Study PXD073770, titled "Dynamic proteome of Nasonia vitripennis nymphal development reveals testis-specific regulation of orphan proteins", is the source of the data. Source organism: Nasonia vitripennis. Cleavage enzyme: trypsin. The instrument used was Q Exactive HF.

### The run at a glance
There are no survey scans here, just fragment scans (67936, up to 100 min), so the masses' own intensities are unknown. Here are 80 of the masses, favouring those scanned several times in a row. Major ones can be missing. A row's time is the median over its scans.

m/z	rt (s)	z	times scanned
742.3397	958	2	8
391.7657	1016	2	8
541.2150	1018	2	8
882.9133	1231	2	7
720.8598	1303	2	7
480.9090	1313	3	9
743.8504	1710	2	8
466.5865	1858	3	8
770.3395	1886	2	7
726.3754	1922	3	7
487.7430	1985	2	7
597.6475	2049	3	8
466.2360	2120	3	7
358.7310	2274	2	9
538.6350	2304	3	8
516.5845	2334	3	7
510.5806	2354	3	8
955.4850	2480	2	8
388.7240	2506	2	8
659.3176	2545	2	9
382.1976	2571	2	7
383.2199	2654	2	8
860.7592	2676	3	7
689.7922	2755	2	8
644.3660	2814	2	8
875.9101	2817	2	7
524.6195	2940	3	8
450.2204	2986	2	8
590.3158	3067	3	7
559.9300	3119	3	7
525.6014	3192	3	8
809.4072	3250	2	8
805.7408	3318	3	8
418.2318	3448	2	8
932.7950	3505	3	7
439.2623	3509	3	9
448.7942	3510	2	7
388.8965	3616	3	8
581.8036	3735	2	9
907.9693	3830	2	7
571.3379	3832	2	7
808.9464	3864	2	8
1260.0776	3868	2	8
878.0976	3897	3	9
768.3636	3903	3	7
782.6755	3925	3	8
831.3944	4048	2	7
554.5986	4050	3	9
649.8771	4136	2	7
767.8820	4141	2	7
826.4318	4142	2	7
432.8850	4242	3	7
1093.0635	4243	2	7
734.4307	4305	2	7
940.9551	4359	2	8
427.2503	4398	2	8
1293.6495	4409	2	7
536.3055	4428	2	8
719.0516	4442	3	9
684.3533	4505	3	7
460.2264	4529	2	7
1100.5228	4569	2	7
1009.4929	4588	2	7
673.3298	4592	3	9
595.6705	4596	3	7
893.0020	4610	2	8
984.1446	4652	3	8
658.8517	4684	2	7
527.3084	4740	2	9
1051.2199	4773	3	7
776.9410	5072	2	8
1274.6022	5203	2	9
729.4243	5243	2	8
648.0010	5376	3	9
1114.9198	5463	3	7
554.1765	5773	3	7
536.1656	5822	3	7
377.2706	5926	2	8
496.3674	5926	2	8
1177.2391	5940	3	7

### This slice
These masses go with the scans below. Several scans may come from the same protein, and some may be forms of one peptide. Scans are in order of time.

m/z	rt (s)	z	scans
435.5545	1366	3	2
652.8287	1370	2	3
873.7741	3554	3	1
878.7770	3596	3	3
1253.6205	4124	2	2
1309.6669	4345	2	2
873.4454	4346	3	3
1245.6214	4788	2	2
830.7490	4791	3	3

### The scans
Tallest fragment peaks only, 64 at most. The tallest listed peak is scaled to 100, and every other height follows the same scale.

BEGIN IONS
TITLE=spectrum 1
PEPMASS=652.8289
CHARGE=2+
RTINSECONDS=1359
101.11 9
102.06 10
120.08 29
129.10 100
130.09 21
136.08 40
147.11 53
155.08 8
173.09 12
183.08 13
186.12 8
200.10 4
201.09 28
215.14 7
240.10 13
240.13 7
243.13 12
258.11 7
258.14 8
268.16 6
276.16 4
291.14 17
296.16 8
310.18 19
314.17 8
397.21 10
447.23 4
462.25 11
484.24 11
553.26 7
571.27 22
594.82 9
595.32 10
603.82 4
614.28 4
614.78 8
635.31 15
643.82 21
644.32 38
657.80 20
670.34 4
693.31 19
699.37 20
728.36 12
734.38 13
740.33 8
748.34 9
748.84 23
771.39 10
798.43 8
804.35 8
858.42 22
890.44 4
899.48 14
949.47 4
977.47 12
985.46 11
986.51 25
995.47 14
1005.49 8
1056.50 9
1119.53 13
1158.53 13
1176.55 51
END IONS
Peak annotations: 147.11 is y1; 310.18 is y2; 397.21 is y3; 484.24 is y4; 571.27 is y5; 670.34 is y6; 771.39 is y7; 858.42 is y8; 1005.49 is y9; 1119.53 is y11; 1176.55 is y12; 186.12 is b2; 447.23 is b5; 635.31 is b7; 734.38 is b8; 995.47 is b11; 1158.53 is b12; 129.10 is y1-H2O; 130.09 is y1-NH3; 553.26 is y5-H2O; 890.44 is b10-H2O; 977.47 is b11-H2O; 101.11 is a1; 643.82 is precursor-H2O^2; 644.32 is precursor-NH3^2; 120.08 is F immonium; 136.08 is Y immonium
Peptide call: KGGGFSTVSSSYK
Certainty: confident

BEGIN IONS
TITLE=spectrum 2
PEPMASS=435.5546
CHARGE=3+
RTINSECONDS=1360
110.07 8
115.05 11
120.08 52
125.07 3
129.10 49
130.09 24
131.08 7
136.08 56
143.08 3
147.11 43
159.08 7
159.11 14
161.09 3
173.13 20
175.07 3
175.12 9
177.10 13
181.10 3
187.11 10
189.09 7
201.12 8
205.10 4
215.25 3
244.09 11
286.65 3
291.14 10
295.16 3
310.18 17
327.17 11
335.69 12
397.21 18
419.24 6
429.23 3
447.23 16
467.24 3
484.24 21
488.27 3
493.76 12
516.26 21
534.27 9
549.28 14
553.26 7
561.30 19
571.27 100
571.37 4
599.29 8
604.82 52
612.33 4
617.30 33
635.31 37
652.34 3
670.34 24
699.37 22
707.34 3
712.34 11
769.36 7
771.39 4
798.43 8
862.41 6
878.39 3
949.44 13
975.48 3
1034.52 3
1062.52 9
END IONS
Same neutral mass as scan 1, at another charge and at about the same time. Recurring here: that scan's b7, y1, y2, y3, y4, y5, y6 and y7.
Peak annotations: 147.11 is y1; 310.18 is y2; 397.21 is y3; 484.24 is y4; 571.27 is y5; 670.34 is y6; 771.39 is y7; 1062.52 is y10; 447.23 is b5; 534.27 is b6; 635.31 is b7; 129.10 is y1-H2O; 130.09 is y1-NH3; 553.26 is y5-H2O; 652.34 is y6-H2O; 516.26 is b6-H2O; 617.30 is b7-H2O; 419.24 is a5; 115.05 is internal GG; 159.11 is internal VS-CO; 161.09 is internal ST-CO; 173.13 is internal TV-CO; 175.07 is internal SS; 177.10 is internal GF-CO; 187.11 is internal VS; 189.09 is internal ST; 201.12 is internal TV; 205.10 is internal GF; 120.08 is F immonium; 136.08 is Y immonium
Peptide call: KGGGFSTVSSSYK
Certainty: confident

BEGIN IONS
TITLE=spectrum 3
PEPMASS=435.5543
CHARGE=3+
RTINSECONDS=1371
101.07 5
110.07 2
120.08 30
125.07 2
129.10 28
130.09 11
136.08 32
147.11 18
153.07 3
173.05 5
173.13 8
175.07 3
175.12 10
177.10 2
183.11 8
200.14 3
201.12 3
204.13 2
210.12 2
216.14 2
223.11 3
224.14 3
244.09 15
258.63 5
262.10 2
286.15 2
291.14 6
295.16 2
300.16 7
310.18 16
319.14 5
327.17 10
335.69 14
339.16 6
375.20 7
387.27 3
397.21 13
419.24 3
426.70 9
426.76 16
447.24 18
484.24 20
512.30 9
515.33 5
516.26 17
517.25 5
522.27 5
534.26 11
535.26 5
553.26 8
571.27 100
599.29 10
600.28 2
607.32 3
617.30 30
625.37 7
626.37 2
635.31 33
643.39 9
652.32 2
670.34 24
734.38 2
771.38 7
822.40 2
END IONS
The same precursor as scan 2 and at about the same time. The peaks in common include that scan's b7, y1, y2, y3, y4, y5, y6 and y7.
Peak annotations: 147.11 is y1; 310.18 is y2; 397.21 is y3; 484.24 is y4; 571.27 is y5; 670.34 is y6; 771.38 is y7; 447.24 is b5; 534.26 is b6; 635.31 is b7; 734.38 is b8; 129.10 is y1-H2O; 130.09 is y1-NH3; 553.26 is y5-H2O; 652.32 is y6-H2O; 516.26 is b6-H2O; 258.63 is b6-H2O^2; 617.30 is b7-H2O; 419.24 is a5; 607.32 is a7; 173.13 is internal TV-CO; 175.07 is internal SS; 183.11 is internal TV-H2O; 201.12 is internal TV; 244.09 is internal SSS-H2O; 262.10 is internal SSS; 319.14 is internal GGGF; 120.08 is F immonium; 136.08 is Y immonium
Peptide call: KGGGFSTVSSSYK
Certainty: confident

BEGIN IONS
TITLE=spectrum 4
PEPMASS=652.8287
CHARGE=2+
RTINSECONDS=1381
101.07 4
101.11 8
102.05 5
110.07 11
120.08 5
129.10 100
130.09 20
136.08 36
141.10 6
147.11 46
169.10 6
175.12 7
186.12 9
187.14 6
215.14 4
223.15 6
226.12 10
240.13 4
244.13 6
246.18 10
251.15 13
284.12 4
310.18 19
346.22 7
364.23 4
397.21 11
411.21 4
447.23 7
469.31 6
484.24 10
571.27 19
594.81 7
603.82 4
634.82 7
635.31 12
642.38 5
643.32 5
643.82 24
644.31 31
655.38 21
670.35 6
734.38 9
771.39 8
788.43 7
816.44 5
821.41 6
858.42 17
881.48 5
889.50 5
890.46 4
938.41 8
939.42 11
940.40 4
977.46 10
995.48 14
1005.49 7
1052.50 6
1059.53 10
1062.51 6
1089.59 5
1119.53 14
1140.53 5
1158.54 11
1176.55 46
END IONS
The same precursor as scan 1 and at about the same time. Shared peaks include that scan's y3, y4, y5, y7, y8, y9, y11 and y12.
Peak annotations: 147.11 is y1; 310.18 is y2; 397.21 is y3; 484.24 is y4; 571.27 is y5; 771.39 is y7; 858.42 is y8; 1005.49 is y9; 1062.51 is y10; 1119.53 is y11; 1176.55 is y12; 186.12 is b2; 447.23 is b5; 635.31 is b7; 734.38 is b8; 821.41 is b9; 411.21 is b9^2; 995.48 is b11; 1158.54 is b12; 129.10 is y1-H2O; 130.09 is y1-NH3; 169.10 is b2-NH3; 226.12 is b3-NH3; 977.46 is b11-H2O; 1140.53 is b12-H2O; 101.11 is a1; 643.82 is precursor-H2O^2; 644.31 is precursor-NH3^2; 120.08 is F immonium; 136.08 is Y immonium
Peptide call: KGGGFSTVSSSYK
Certainty: confident

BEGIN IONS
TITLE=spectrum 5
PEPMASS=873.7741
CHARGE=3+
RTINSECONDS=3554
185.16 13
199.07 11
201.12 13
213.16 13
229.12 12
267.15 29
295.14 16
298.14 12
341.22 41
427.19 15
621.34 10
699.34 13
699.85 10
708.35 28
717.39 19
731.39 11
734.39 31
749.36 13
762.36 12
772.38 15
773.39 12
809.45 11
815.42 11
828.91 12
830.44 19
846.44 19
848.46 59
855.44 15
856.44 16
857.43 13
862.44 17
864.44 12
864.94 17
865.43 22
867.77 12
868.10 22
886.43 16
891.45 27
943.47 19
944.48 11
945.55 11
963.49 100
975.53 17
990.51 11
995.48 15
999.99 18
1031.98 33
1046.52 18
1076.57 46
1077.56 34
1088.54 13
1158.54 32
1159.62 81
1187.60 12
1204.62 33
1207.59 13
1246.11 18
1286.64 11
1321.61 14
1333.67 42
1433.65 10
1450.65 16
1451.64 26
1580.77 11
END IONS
Compared with scan 1, the neutral mass is about 1314.66 Da heavier. The peaks in common include that scan's b8, b11 and b12.
Peak annotations: 621.34 is y5; 848.46 is y7; 963.49 is y8; 1076.57 is y9; 1204.62 is y10; 1333.67 is y11; 731.39 is y12^2; 856.44 is y14^2; 1246.11 is y23^2; 734.39 is b8; 995.48 is b11; 1158.54 is b12; 1286.64 is b13; 708.35 is b14^2; 772.38 is b15^2; 828.91 is b16^2; 886.43 is b17^2; 999.99 is b19^2; 717.39 is y6-NH3; 1187.60 is y10-NH3; 891.45 is y15-NH3^2; 699.34 is b14-H2O^2; 867.77 is precursor-H2O^3; 868.10 is precursor-NH3^3; 201.12 is internal TV; 229.12 is internal LN(+0.98)
Peptide call: KGGGFSTVSSSYKEQLN(+0.98)NLMTTLR
Certainty: confident

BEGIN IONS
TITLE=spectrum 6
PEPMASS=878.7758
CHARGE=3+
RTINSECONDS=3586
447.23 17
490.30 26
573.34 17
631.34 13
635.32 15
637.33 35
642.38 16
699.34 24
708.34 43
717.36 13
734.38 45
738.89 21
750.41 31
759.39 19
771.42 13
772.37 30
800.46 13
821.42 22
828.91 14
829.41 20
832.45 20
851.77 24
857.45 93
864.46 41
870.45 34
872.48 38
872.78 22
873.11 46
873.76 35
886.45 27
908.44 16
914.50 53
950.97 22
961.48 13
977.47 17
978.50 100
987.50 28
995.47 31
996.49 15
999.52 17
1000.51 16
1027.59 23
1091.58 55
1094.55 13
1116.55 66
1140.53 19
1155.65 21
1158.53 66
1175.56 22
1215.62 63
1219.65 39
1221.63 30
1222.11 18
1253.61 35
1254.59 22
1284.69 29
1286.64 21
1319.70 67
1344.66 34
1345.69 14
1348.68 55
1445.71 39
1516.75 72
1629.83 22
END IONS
Against scan 5, this peptide measures about 15.01 Da heavier. Recurring here: scan 5's b8, b11, b12, b13, b14^2, b15^2 and b16^2. Shifted by that mass, divided by the ion's charge: scan 5's y8 to 978.50, y9 to 1091.58, y10 to 1219.65, y11 to 1348.68, y12^2 to 738.89.
Peak annotations: 490.30 is y4; 637.33 is y5; 750.41 is y6; 864.46 is y7; 978.50 is y8; 1091.58 is y9; 1219.65 is y10; 1348.68 is y11; 738.89 is y12^2; 950.97 is y16^2; 1000.51 is y17^2; 1094.55 is y19^2; 1253.61 is y23^2; 447.23 is b5; 635.32 is b7; 734.38 is b8; 821.42 is b9; 908.44 is b10; 995.47 is b11; 1158.53 is b12; 1286.64 is b13; 708.34 is b14^2; 772.37 is b15^2; 828.91 is b16^2; 573.34 is y5-CH4SO; 800.46 is y7-CH4SO; 914.50 is y8-CH4SO; 961.48 is y8-NH3; 1027.59 is y9-CH4SO; 1284.69 is y11-CH4SO; 717.36 is b8-NH3; 977.47 is b11-H2O; 1140.53 is b12-H2O; 699.34 is b14-H2O^2; 857.45 is precursor-CH4SO^3; 872.78 is precursor-H2O^3; 873.11 is precursor-NH3^3; 829.41 is b16^2 M+1
Peptide call: KGGGFSTVSSSYKEQLNNLM(+15.99)TTLR
Certainty: confident

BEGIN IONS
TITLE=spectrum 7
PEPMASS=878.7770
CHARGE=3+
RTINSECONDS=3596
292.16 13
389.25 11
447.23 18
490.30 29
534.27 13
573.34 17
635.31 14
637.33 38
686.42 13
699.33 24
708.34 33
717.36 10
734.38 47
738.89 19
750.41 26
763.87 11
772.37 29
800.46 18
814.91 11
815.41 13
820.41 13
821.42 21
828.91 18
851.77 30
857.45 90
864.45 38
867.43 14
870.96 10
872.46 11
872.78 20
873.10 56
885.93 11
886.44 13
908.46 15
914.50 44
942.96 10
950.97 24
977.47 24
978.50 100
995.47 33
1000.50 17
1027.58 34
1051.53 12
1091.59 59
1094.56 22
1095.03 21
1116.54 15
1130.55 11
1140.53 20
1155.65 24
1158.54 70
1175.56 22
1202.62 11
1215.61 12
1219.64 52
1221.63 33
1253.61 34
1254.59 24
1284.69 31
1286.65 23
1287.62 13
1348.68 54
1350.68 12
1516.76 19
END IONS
Same precursor as scan 6 and at about the same time. Recurring here: that scan's y9, y10, y11, y12^2, y16^2, y17^2, y19^2 and y23^2.
Peak annotations: 389.25 is y3; 490.30 is y4; 637.33 is y5; 750.41 is y6; 864.45 is y7; 978.50 is y8; 1091.59 is y9; 1219.64 is y10; 1348.68 is y11; 738.89 is y12^2; 950.97 is y16^2; 1000.50 is y17^2; 1094.56 is y19^2; 1253.61 is y23^2; 447.23 is b5; 534.27 is b6; 635.31 is b7; 734.38 is b8; 821.42 is b9; 908.46 is b10; 995.47 is b11; 1158.54 is b12; 1286.65 is b13; 708.34 is b14^2; 772.37 is b15^2; 828.91 is b16^2; 885.93 is b17^2; 942.96 is b18^2; 573.34 is y5-CH4SO; 686.42 is y6-CH4SO; 800.46 is y7-CH4SO; 914.50 is y8-CH4SO; 1027.58 is y9-CH4SO; 1155.65 is y10-CH4SO; 1202.62 is y10-NH3; 1284.69 is y11-CH4SO; 717.36 is b8-NH3; 977.47 is b11-H2O; 1140.53 is b12-H2O; 699.33 is b14-H2O^2; 763.87 is b15-NH3^2; 820.41 is b16-NH3^2; 1130.55 is a12; 857.45 is precursor-CH4SO^3; 872.78 is precursor-H2O^3; 873.10 is precursor-NH3^3; 292.16 is internal YK; 886.44 is b17^2 M+1
Peptide call: KGGGFSTVSSSYKEQLNNLM(+15.99)TTLR
Certainty: confident

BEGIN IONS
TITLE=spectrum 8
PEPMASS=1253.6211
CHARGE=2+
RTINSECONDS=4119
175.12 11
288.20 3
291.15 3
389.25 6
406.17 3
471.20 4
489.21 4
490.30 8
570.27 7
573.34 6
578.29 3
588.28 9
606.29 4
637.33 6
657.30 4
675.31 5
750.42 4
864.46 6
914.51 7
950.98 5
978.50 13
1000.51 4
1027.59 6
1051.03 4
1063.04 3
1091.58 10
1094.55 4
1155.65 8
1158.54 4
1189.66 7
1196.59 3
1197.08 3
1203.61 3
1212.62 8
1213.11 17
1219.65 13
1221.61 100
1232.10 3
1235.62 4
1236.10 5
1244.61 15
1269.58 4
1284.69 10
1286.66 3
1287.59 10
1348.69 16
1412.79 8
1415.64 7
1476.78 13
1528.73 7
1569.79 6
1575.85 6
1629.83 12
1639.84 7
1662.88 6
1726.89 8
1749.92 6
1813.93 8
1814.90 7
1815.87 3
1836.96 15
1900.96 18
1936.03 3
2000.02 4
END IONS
Against scan 6, the neutral mass is about 128.08 Da lighter. Shared peaks include that scan's y7, y8, y9, y10, y11, y16^2, y17^2 and y19^2.
Peak annotations: 175.12 is y1; 288.20 is y2; 389.25 is y3; 490.30 is y4; 637.33 is y5; 750.42 is y6; 864.46 is y7; 978.50 is y8; 1091.58 is y9; 1219.65 is y10; 1348.69 is y11; 1476.78 is y12; 1639.84 is y13; 1726.89 is y14; 1813.93 is y15; 1900.96 is y16; 950.98 is y16^2; 2000.02 is y17; 1000.51 is y17^2; 1051.03 is y18^2; 1094.55 is y19^2; 1196.59 is y21^2; 406.17 is b5; 606.29 is b7; 1158.54 is b12; 1287.59 is b13; 1415.64 is b14; 1528.73 is b15; 573.34 is y5-CH4SO; 914.51 is y8-CH4SO; 1027.59 is y9-CH4SO; 1155.65 is y10-CH4SO; 1284.69 is y11-CH4SO; 1412.79 is y12-CH4SO; 1575.85 is y13-CH4SO; 1662.88 is y14-CH4SO; 1749.92 is y15-CH4SO; 489.21 is b6-H2O; 588.28 is b7-H2O; 675.31 is b8-H2O; 1269.58 is b13-H2O; 578.29 is a7; 1221.61 is precursor-CH4SO^2; 1244.61 is precursor-H2O^2
Peptide call: GGGFSTVSSSYKEQLNNLM(+15.99)TTLR
Certainty: confident

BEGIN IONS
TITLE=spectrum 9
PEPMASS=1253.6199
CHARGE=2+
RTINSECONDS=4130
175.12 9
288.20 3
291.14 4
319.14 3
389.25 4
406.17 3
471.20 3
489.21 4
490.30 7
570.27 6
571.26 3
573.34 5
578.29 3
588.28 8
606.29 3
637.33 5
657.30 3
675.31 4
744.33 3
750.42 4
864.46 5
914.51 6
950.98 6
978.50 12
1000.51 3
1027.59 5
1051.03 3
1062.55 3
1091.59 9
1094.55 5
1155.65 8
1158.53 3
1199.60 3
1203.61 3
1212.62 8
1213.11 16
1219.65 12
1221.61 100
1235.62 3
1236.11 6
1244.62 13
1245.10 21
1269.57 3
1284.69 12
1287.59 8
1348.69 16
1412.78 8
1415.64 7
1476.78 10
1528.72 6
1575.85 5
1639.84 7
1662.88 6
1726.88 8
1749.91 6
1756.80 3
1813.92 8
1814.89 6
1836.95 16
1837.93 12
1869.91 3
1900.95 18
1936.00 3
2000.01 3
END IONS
The same precursor as scan 8 and at about the same time. The peaks in common include scan 8's y14, y15, y16, y16^2, y17, y17^2, y18^2 and y19^2.
Peak annotations: 175.12 is y1; 288.20 is y2; 389.25 is y3; 490.30 is y4; 637.33 is y5; 750.42 is y6; 864.46 is y7; 978.50 is y8; 1091.59 is y9; 1219.65 is y10; 1348.69 is y11; 1476.78 is y12; 1639.84 is y13; 1726.88 is y14; 1813.92 is y15; 1900.95 is y16; 950.98 is y16^2; 2000.01 is y17; 1000.51 is y17^2; 1051.03 is y18^2; 1094.55 is y19^2; 319.14 is b4; 406.17 is b5; 606.29 is b7; 1158.53 is b12; 1287.59 is b13; 1415.64 is b14; 1528.72 is b15; 1756.80 is b17; 1869.91 is b18; 573.34 is y5-CH4SO; 914.51 is y8-CH4SO; 1027.59 is y9-CH4SO; 1155.65 is y10-CH4SO; 1284.69 is y11-CH4SO; 1412.78 is y12-CH4SO; 1575.85 is y13-CH4SO; 1662.88 is y14-CH4SO; 1749.91 is y15-CH4SO; 1836.95 is y16-CH4SO; 1936.00 is y17-CH4SO; 1062.55 is y19-CH4SO^2; 489.21 is b6-H2O; 588.28 is b7-H2O; 675.31 is b8-H2O; 571.26 is b12-NH3^2; 1269.57 is b13-H2O; 291.14 is a4; 578.29 is a7; 1221.61 is precursor-CH4SO^2; 1244.62 is precursor-H2O^2; 1245.10 is precursor-NH3^2
Peptide call: GGGFSTVSSSYKEQLNNLM(+15.99)TTLR
Certainty: confident

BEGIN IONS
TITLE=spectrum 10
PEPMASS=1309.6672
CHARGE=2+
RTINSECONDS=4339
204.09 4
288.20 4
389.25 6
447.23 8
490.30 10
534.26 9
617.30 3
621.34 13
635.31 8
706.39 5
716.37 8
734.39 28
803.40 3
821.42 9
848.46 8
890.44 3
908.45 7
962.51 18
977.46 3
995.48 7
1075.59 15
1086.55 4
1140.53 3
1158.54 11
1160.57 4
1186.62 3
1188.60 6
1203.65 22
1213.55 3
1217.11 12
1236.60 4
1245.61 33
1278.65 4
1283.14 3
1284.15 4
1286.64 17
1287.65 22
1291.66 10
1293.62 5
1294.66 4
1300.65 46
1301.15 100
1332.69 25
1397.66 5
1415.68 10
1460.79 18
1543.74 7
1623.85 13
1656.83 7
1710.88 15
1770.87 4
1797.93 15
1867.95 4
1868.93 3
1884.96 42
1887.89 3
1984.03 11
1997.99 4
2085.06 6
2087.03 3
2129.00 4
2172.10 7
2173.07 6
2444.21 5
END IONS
Compared with scan 5, the neutral mass is about 0.98 Da lighter. The peaks in common include scan 5's b8, b11, b12, b13, y5 and y7. Shifted by that mass, divided by the ion's charge: that scan's y8 to 962.51, y9 to 1075.59, y10 to 1203.65, y11 to 1332.69, y23^2 to 1245.61.
Peak annotations: 288.20 is y2; 389.25 is y3; 490.30 is y4; 621.34 is y5; 848.46 is y7; 962.51 is y8; 1075.59 is y9; 1203.65 is y10; 1332.69 is y11; 1460.79 is y12; 1623.85 is y13; 1710.88 is y14; 1797.93 is y15; 1884.96 is y16; 1984.03 is y17; 2085.06 is y18; 2172.10 is y19; 1086.55 is y19^2; 1188.60 is y21^2; 1217.11 is y22^2; 1245.61 is y23^2; 447.23 is b5; 534.26 is b6; 635.31 is b7; 734.39 is b8; 821.42 is b9; 908.45 is b10; 995.48 is b11; 1158.54 is b12; 1286.64 is b13; 1415.68 is b14; 1543.74 is b15; 1656.83 is b16; 1770.87 is b17; 1997.99 is b19; 2444.21 is b23; 1186.62 is y10-NH3; 1236.60 is y23-H2O^2; 617.30 is b7-H2O; 716.37 is b8-H2O; 803.40 is b9-H2O; 890.44 is b10-H2O; 977.46 is b11-H2O; 1140.53 is b12-H2O; 1397.66 is b14-H2O; 706.39 is a8; 1300.65 is precursor-H2O^2; 1301.15 is precursor-NH3^2; 1287.65 is b13 M+1
Peptide call: KGGGFSTVSSSYKEQLNNLMTTLR
Certainty: confident

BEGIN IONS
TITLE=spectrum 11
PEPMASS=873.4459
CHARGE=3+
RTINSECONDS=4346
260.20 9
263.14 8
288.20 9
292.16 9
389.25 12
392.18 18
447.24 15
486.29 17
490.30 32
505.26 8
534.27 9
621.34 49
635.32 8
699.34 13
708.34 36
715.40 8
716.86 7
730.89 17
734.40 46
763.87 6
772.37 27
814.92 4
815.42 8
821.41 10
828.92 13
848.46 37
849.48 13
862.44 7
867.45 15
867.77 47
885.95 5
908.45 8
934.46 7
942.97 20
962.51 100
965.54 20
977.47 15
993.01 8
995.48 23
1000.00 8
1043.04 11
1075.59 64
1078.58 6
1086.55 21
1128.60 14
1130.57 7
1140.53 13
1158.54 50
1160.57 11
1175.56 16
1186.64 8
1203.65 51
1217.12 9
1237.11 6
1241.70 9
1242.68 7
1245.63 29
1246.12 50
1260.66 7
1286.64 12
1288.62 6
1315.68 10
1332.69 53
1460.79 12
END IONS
Same neutral mass as scan 10, in a different charge state and at about the same time. The peaks in common include that scan's y8, y9, y10, y11, y12, y19^2, y22^2 and y23^2.
Peak annotations: 288.20 is y2; 389.25 is y3; 490.30 is y4; 621.34 is y5; 848.46 is y7; 962.51 is y8; 1075.59 is y9; 1203.65 is y10; 1332.69 is y11; 1460.79 is y12; 730.89 is y12^2; 1043.04 is y18^2; 1086.55 is y19^2; 1217.12 is y22^2; 1245.63 is y23^2; 447.24 is b5; 534.27 is b6; 635.32 is b7; 821.41 is b9; 908.45 is b10; 995.48 is b11; 1158.54 is b12; 1286.64 is b13; 708.34 is b14^2; 772.37 is b15^2; 828.92 is b16^2; 1186.64 is y10-NH3; 1315.68 is y11-NH3; 1237.11 is y23-NH3^2; 977.47 is b11-H2O; 1140.53 is b12-H2O; 699.34 is b14-H2O^2; 763.87 is b15-NH3^2; 867.77 is precursor-NH3^3; 292.16 is internal YK; 1246.12 is y23^2 M+1
Peptide call: KGGGFSTVSSSYKEQLNNLMTTLR
Certainty: confident
Apparently also in the isolation window: VYEILYHLTQPEIK (2+, m/z 873.48): 260.20 is y2; 263.14 is b2; 392.18 is b3; 486.29 is y4; 505.26 is b4; 715.40 is y6; 965.54 is y8; 1241.70 is y10; 1260.66 is b10

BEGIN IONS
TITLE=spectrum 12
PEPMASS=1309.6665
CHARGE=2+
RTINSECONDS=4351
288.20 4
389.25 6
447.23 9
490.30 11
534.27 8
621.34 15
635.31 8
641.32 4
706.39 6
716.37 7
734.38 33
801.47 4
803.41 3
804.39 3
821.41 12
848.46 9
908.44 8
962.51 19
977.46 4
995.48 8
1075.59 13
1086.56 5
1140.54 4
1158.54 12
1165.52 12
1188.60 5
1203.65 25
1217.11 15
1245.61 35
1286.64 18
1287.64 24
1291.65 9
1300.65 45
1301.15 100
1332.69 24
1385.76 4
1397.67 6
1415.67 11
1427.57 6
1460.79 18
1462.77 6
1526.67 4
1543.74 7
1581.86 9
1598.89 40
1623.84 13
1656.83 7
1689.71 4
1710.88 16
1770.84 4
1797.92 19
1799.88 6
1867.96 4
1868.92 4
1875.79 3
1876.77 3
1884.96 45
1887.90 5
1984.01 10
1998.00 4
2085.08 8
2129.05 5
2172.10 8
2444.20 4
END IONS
The same precursor as scan 10 and at about the same time. Shared peaks include scan 10's y16, y17, y18, y19, y19^2, y21^2, y22^2 and y23^2.
Peak annotations: 288.20 is y2; 389.25 is y3; 490.30 is y4; 621.34 is y5; 848.46 is y7; 962.51 is y8; 1075.59 is y9; 1203.65 is y10; 1332.69 is y11; 1460.79 is y12; 1623.84 is y13; 1710.88 is y14; 1797.92 is y15; 1884.96 is y16; 1984.01 is y17; 2085.08 is y18; 2172.10 is y19; 1086.56 is y19^2; 1188.60 is y21^2; 1217.11 is y22^2; 1245.61 is y23^2; 447.23 is b5; 534.27 is b6; 635.31 is b7; 734.38 is b8; 821.41 is b9; 908.44 is b10; 995.48 is b11; 1158.54 is b12; 1286.64 is b13; 1415.67 is b14; 1543.74 is b15; 1656.83 is b16; 1770.84 is b17; 1998.00 is b19; 2129.05 is b20; 2444.20 is b23; 716.37 is b8-H2O; 803.41 is b9-H2O; 804.39 is b9-NH3; 977.46 is b11-H2O; 1140.54 is b12-H2O; 1397.67 is b14-H2O; 706.39 is a8; 1300.65 is precursor-H2O^2; 1301.15 is precursor-NH3^2; 1287.64 is b13 M+1
Peptide call: KGGGFSTVSSSYKEQLNNLMTTLR
Certainty: confident

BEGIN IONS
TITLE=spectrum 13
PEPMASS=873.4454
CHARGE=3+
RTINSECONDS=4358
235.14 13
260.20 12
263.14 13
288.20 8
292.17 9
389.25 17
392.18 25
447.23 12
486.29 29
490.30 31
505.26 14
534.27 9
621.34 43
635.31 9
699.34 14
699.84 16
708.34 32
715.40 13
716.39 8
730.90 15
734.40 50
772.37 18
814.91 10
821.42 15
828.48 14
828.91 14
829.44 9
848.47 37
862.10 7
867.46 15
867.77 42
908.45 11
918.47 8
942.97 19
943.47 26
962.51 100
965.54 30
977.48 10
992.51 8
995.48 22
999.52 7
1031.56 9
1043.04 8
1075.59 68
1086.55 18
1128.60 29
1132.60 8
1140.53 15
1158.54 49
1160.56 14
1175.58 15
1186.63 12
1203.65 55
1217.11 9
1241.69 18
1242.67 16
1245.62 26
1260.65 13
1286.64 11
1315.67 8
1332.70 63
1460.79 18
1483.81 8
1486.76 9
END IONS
The same precursor as scan 11 and at about the same time. Recurring here: scan 11's y10, y11, y12, y12^2, y18^2, y19^2, y22^2 and y23^2.
Peak annotations: 288.20 is y2; 389.25 is y3; 490.30 is y4; 621.34 is y5; 848.47 is y7; 962.51 is y8; 1075.59 is y9; 1203.65 is y10; 1332.70 is y11; 1460.79 is y12; 730.90 is y12^2; 992.51 is y17^2; 1043.04 is y18^2; 1086.55 is y19^2; 1217.11 is y22^2; 1245.62 is y23^2; 447.23 is b5; 534.27 is b6; 635.31 is b7; 821.42 is b9; 908.45 is b10; 995.48 is b11; 1158.54 is b12; 1286.64 is b13; 708.34 is b14^2; 772.37 is b15^2; 828.91 is b16^2; 1186.63 is y10-NH3; 1315.67 is y11-NH3; 977.48 is b11-H2O; 1140.53 is b12-H2O; 699.34 is b14-H2O^2; 699.84 is b14-NH3^2; 867.77 is precursor-NH3^3; 292.17 is internal YK
Peptide call: KGGGFSTVSSSYKEQLNNLMTTLR
Certainty: confident
Apparently also in the isolation window: VYEILYHLTQPEIK (2+, m/z 873.48): 260.20 is y2; 263.14 is b2; 392.18 is b3; 486.29 is y4; 505.26 is b4; 715.40 is y6; 828.48 is y7; 918.47 is b7; 965.54 is y8; 1031.56 is b8; 1128.60 is y9; 1132.60 is b9; 1241.69 is y10; 1483.81 is y12; 1486.76 is b12

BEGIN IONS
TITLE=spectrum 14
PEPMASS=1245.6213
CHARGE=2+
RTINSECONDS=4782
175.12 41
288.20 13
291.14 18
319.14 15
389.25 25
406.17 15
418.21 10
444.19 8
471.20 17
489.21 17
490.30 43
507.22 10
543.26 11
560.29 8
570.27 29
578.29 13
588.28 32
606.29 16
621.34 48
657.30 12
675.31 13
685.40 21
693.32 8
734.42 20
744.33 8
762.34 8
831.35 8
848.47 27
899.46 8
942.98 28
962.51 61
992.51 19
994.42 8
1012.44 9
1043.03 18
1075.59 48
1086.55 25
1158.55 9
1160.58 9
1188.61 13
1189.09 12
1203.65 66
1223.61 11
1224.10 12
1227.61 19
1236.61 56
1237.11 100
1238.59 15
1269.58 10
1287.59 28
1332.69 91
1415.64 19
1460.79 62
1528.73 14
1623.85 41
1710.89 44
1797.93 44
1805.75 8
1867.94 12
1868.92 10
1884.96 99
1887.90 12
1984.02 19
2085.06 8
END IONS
Against scan 9, this peptide measures about 16.00 Da lighter. The peaks in common include that scan's b12, b13, b14, b15, y1, y2, y3 and y4. Shifted by that mass: scan 9's y5 to 621.34, y6 to 734.42, y7 to 848.47, y8 to 962.51, y9 to 1075.59.
Peak annotations: 175.12 is y1; 288.20 is y2; 389.25 is y3; 490.30 is y4; 621.34 is y5; 734.42 is y6; 848.47 is y7; 962.51 is y8; 1075.59 is y9; 1203.65 is y10; 1332.69 is y11; 1460.79 is y12; 1623.85 is y13; 1710.89 is y14; 1797.93 is y15; 899.46 is y15^2; 1884.96 is y16; 942.98 is y16^2; 1984.02 is y17; 992.51 is y17^2; 2085.06 is y18; 1043.03 is y18^2; 1086.55 is y19^2; 1188.61 is y21^2; 319.14 is b4; 406.17 is b5; 507.22 is b6; 606.29 is b7; 693.32 is b8; 1158.55 is b12; 1287.59 is b13; 1415.64 is b14; 1528.73 is b15; 1867.94 is y16-NH3; 489.21 is b6-H2O; 588.28 is b7-H2O; 675.31 is b8-H2O; 762.34 is b9-H2O; 1012.44 is b11-H2O; 1269.58 is b13-H2O; 291.14 is a4; 578.29 is a7; 1236.61 is precursor-H2O^2; 1237.11 is precursor-NH3^2
Peptide call: GGGFSTVSSSYKEQLNNLMTTLR
Certainty: confident

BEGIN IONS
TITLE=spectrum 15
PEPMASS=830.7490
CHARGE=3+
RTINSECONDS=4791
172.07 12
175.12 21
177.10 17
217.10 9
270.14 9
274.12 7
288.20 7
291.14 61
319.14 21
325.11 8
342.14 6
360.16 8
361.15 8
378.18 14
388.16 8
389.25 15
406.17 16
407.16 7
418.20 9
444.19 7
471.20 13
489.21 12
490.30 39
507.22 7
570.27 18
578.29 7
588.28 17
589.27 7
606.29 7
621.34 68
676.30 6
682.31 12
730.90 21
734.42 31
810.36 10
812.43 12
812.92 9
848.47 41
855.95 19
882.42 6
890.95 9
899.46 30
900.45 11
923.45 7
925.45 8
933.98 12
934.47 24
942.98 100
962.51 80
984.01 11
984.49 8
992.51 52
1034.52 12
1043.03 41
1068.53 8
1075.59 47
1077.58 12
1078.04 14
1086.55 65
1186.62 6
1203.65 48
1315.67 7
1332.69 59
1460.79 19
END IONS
Same neutral mass as scan 14, at another charge and at about the same time. The peaks in common include that scan's y10, y11, y12, y15^2, y16^2, y17^2, y18^2 and y19^2.
Peak annotations: 175.12 is y1; 288.20 is y2; 389.25 is y3; 490.30 is y4; 621.34 is y5; 734.42 is y6; 848.47 is y7; 962.51 is y8; 1075.59 is y9; 1203.65 is y10; 1332.69 is y11; 1460.79 is y12; 730.90 is y12^2; 812.43 is y13^2; 855.95 is y14^2; 899.46 is y15^2; 942.98 is y16^2; 992.51 is y17^2; 1043.03 is y18^2; 1086.55 is y19^2; 172.07 is b3; 319.14 is b4; 406.17 is b5; 507.22 is b6; 606.29 is b7; 1186.62 is y10-NH3; 1315.67 is y11-NH3; 890.95 is y15-NH3^2; 933.98 is y16-H2O^2; 934.47 is y16-NH3^2; 1034.52 is y18-NH3^2; 1078.04 is y19-NH3^2; 388.16 is b5-H2O; 489.21 is b6-H2O; 588.28 is b7-H2O; 291.14 is a4; 378.18 is a5; 578.29 is a7
Peptide call: GGGFSTVSSSYKEQLNNLMTTLR
Certainty: confident

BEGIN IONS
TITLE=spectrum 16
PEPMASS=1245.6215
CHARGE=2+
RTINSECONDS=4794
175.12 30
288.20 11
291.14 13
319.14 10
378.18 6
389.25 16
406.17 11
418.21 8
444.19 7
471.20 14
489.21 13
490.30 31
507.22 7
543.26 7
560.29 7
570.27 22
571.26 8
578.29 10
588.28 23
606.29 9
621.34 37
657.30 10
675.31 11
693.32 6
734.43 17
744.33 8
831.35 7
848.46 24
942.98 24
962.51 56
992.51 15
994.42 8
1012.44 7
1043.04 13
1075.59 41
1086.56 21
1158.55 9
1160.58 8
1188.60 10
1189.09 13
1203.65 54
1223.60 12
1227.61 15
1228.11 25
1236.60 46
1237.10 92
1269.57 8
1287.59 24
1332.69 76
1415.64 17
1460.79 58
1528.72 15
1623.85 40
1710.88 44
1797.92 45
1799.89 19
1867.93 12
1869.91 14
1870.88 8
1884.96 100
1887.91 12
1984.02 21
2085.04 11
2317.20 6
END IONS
The same precursor as scan 14 and at about the same time. Recurring here: scan 14's y16, y16^2, y17, y17^2, y18, y18^2, y19^2 and y21^2.
Peak annotations: 175.12 is y1; 288.20 is y2; 389.25 is y3; 490.30 is y4; 621.34 is y5; 734.43 is y6; 848.46 is y7; 962.51 is y8; 1075.59 is y9; 1203.65 is y10; 1332.69 is y11; 1460.79 is y12; 1623.85 is y13; 1710.88 is y14; 1797.92 is y15; 1884.96 is y16; 942.98 is y16^2; 1984.02 is y17; 992.51 is y17^2; 2085.04 is y18; 1043.04 is y18^2; 1086.56 is y19^2; 1188.60 is y21^2; 319.14 is b4; 406.17 is b5; 507.22 is b6; 606.29 is b7; 693.32 is b8; 1158.55 is b12; 1287.59 is b13; 1415.64 is b14; 1528.72 is b15; 1869.91 is b18; 1867.93 is y16-NH3; 489.21 is b6-H2O; 588.28 is b7-H2O; 675.31 is b8-H2O; 1012.44 is b11-H2O; 571.26 is b12-NH3^2; 1269.57 is b13-H2O; 291.14 is a4; 378.18 is a5; 578.29 is a7; 1236.60 is precursor-H2O^2; 1237.10 is precursor-NH3^2
Peptide call: GGGFSTVSSSYKEQLNNLMTTLR
Certainty: confident

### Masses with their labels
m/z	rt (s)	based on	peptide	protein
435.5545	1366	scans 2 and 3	KGGGFSTVSSSYK	Myosin heavy chain, muscle (A0A7M7QTN5)
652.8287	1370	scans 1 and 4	KGGGFSTVSSSYK	Myosin heavy chain, muscle (A0A7M7QTN5)
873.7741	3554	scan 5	KGGGFSTVSSSYKEQLN(+0.98)NLMTTLR	Myosin heavy chain, muscle (A0A7M7QTN5)
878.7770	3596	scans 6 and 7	KGGGFSTVSSSYKEQLNNLM(+15.99)TTLR	Myosin heavy chain, muscle (A0A7M7QTN5)
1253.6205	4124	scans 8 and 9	GGGFSTVSSSYKEQLNNLM(+15.99)TTLR	Myosin heavy chain, muscle (A0A7M7QTN5)
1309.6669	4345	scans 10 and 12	KGGGFSTVSSSYKEQLNNLMTTLR	Myosin heavy chain, muscle (A0A7M7QTN5)
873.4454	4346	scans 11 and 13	KGGGFSTVSSSYKEQLNNLMTTLR	Myosin heavy chain, muscle (A0A7M7QTN5)
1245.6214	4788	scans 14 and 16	GGGFSTVSSSYKEQLNNLMTTLR	Myosin heavy chain, muscle (A0A7M7QTN5)
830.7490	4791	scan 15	GGGFSTVSSSYKEQLNNLMTTLR	Myosin heavy chain, muscle (A0A7M7QTN5)

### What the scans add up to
- Scans 1, 2, 3, 4, 5, 6, 7, 8, 9, 10, 11, 12, 13, 14, 15 and 16: 3 peptides of Myosin heavy chain, muscle (A0A7M7QTN5). These scans cover residues 643-666 of its 1965 residues.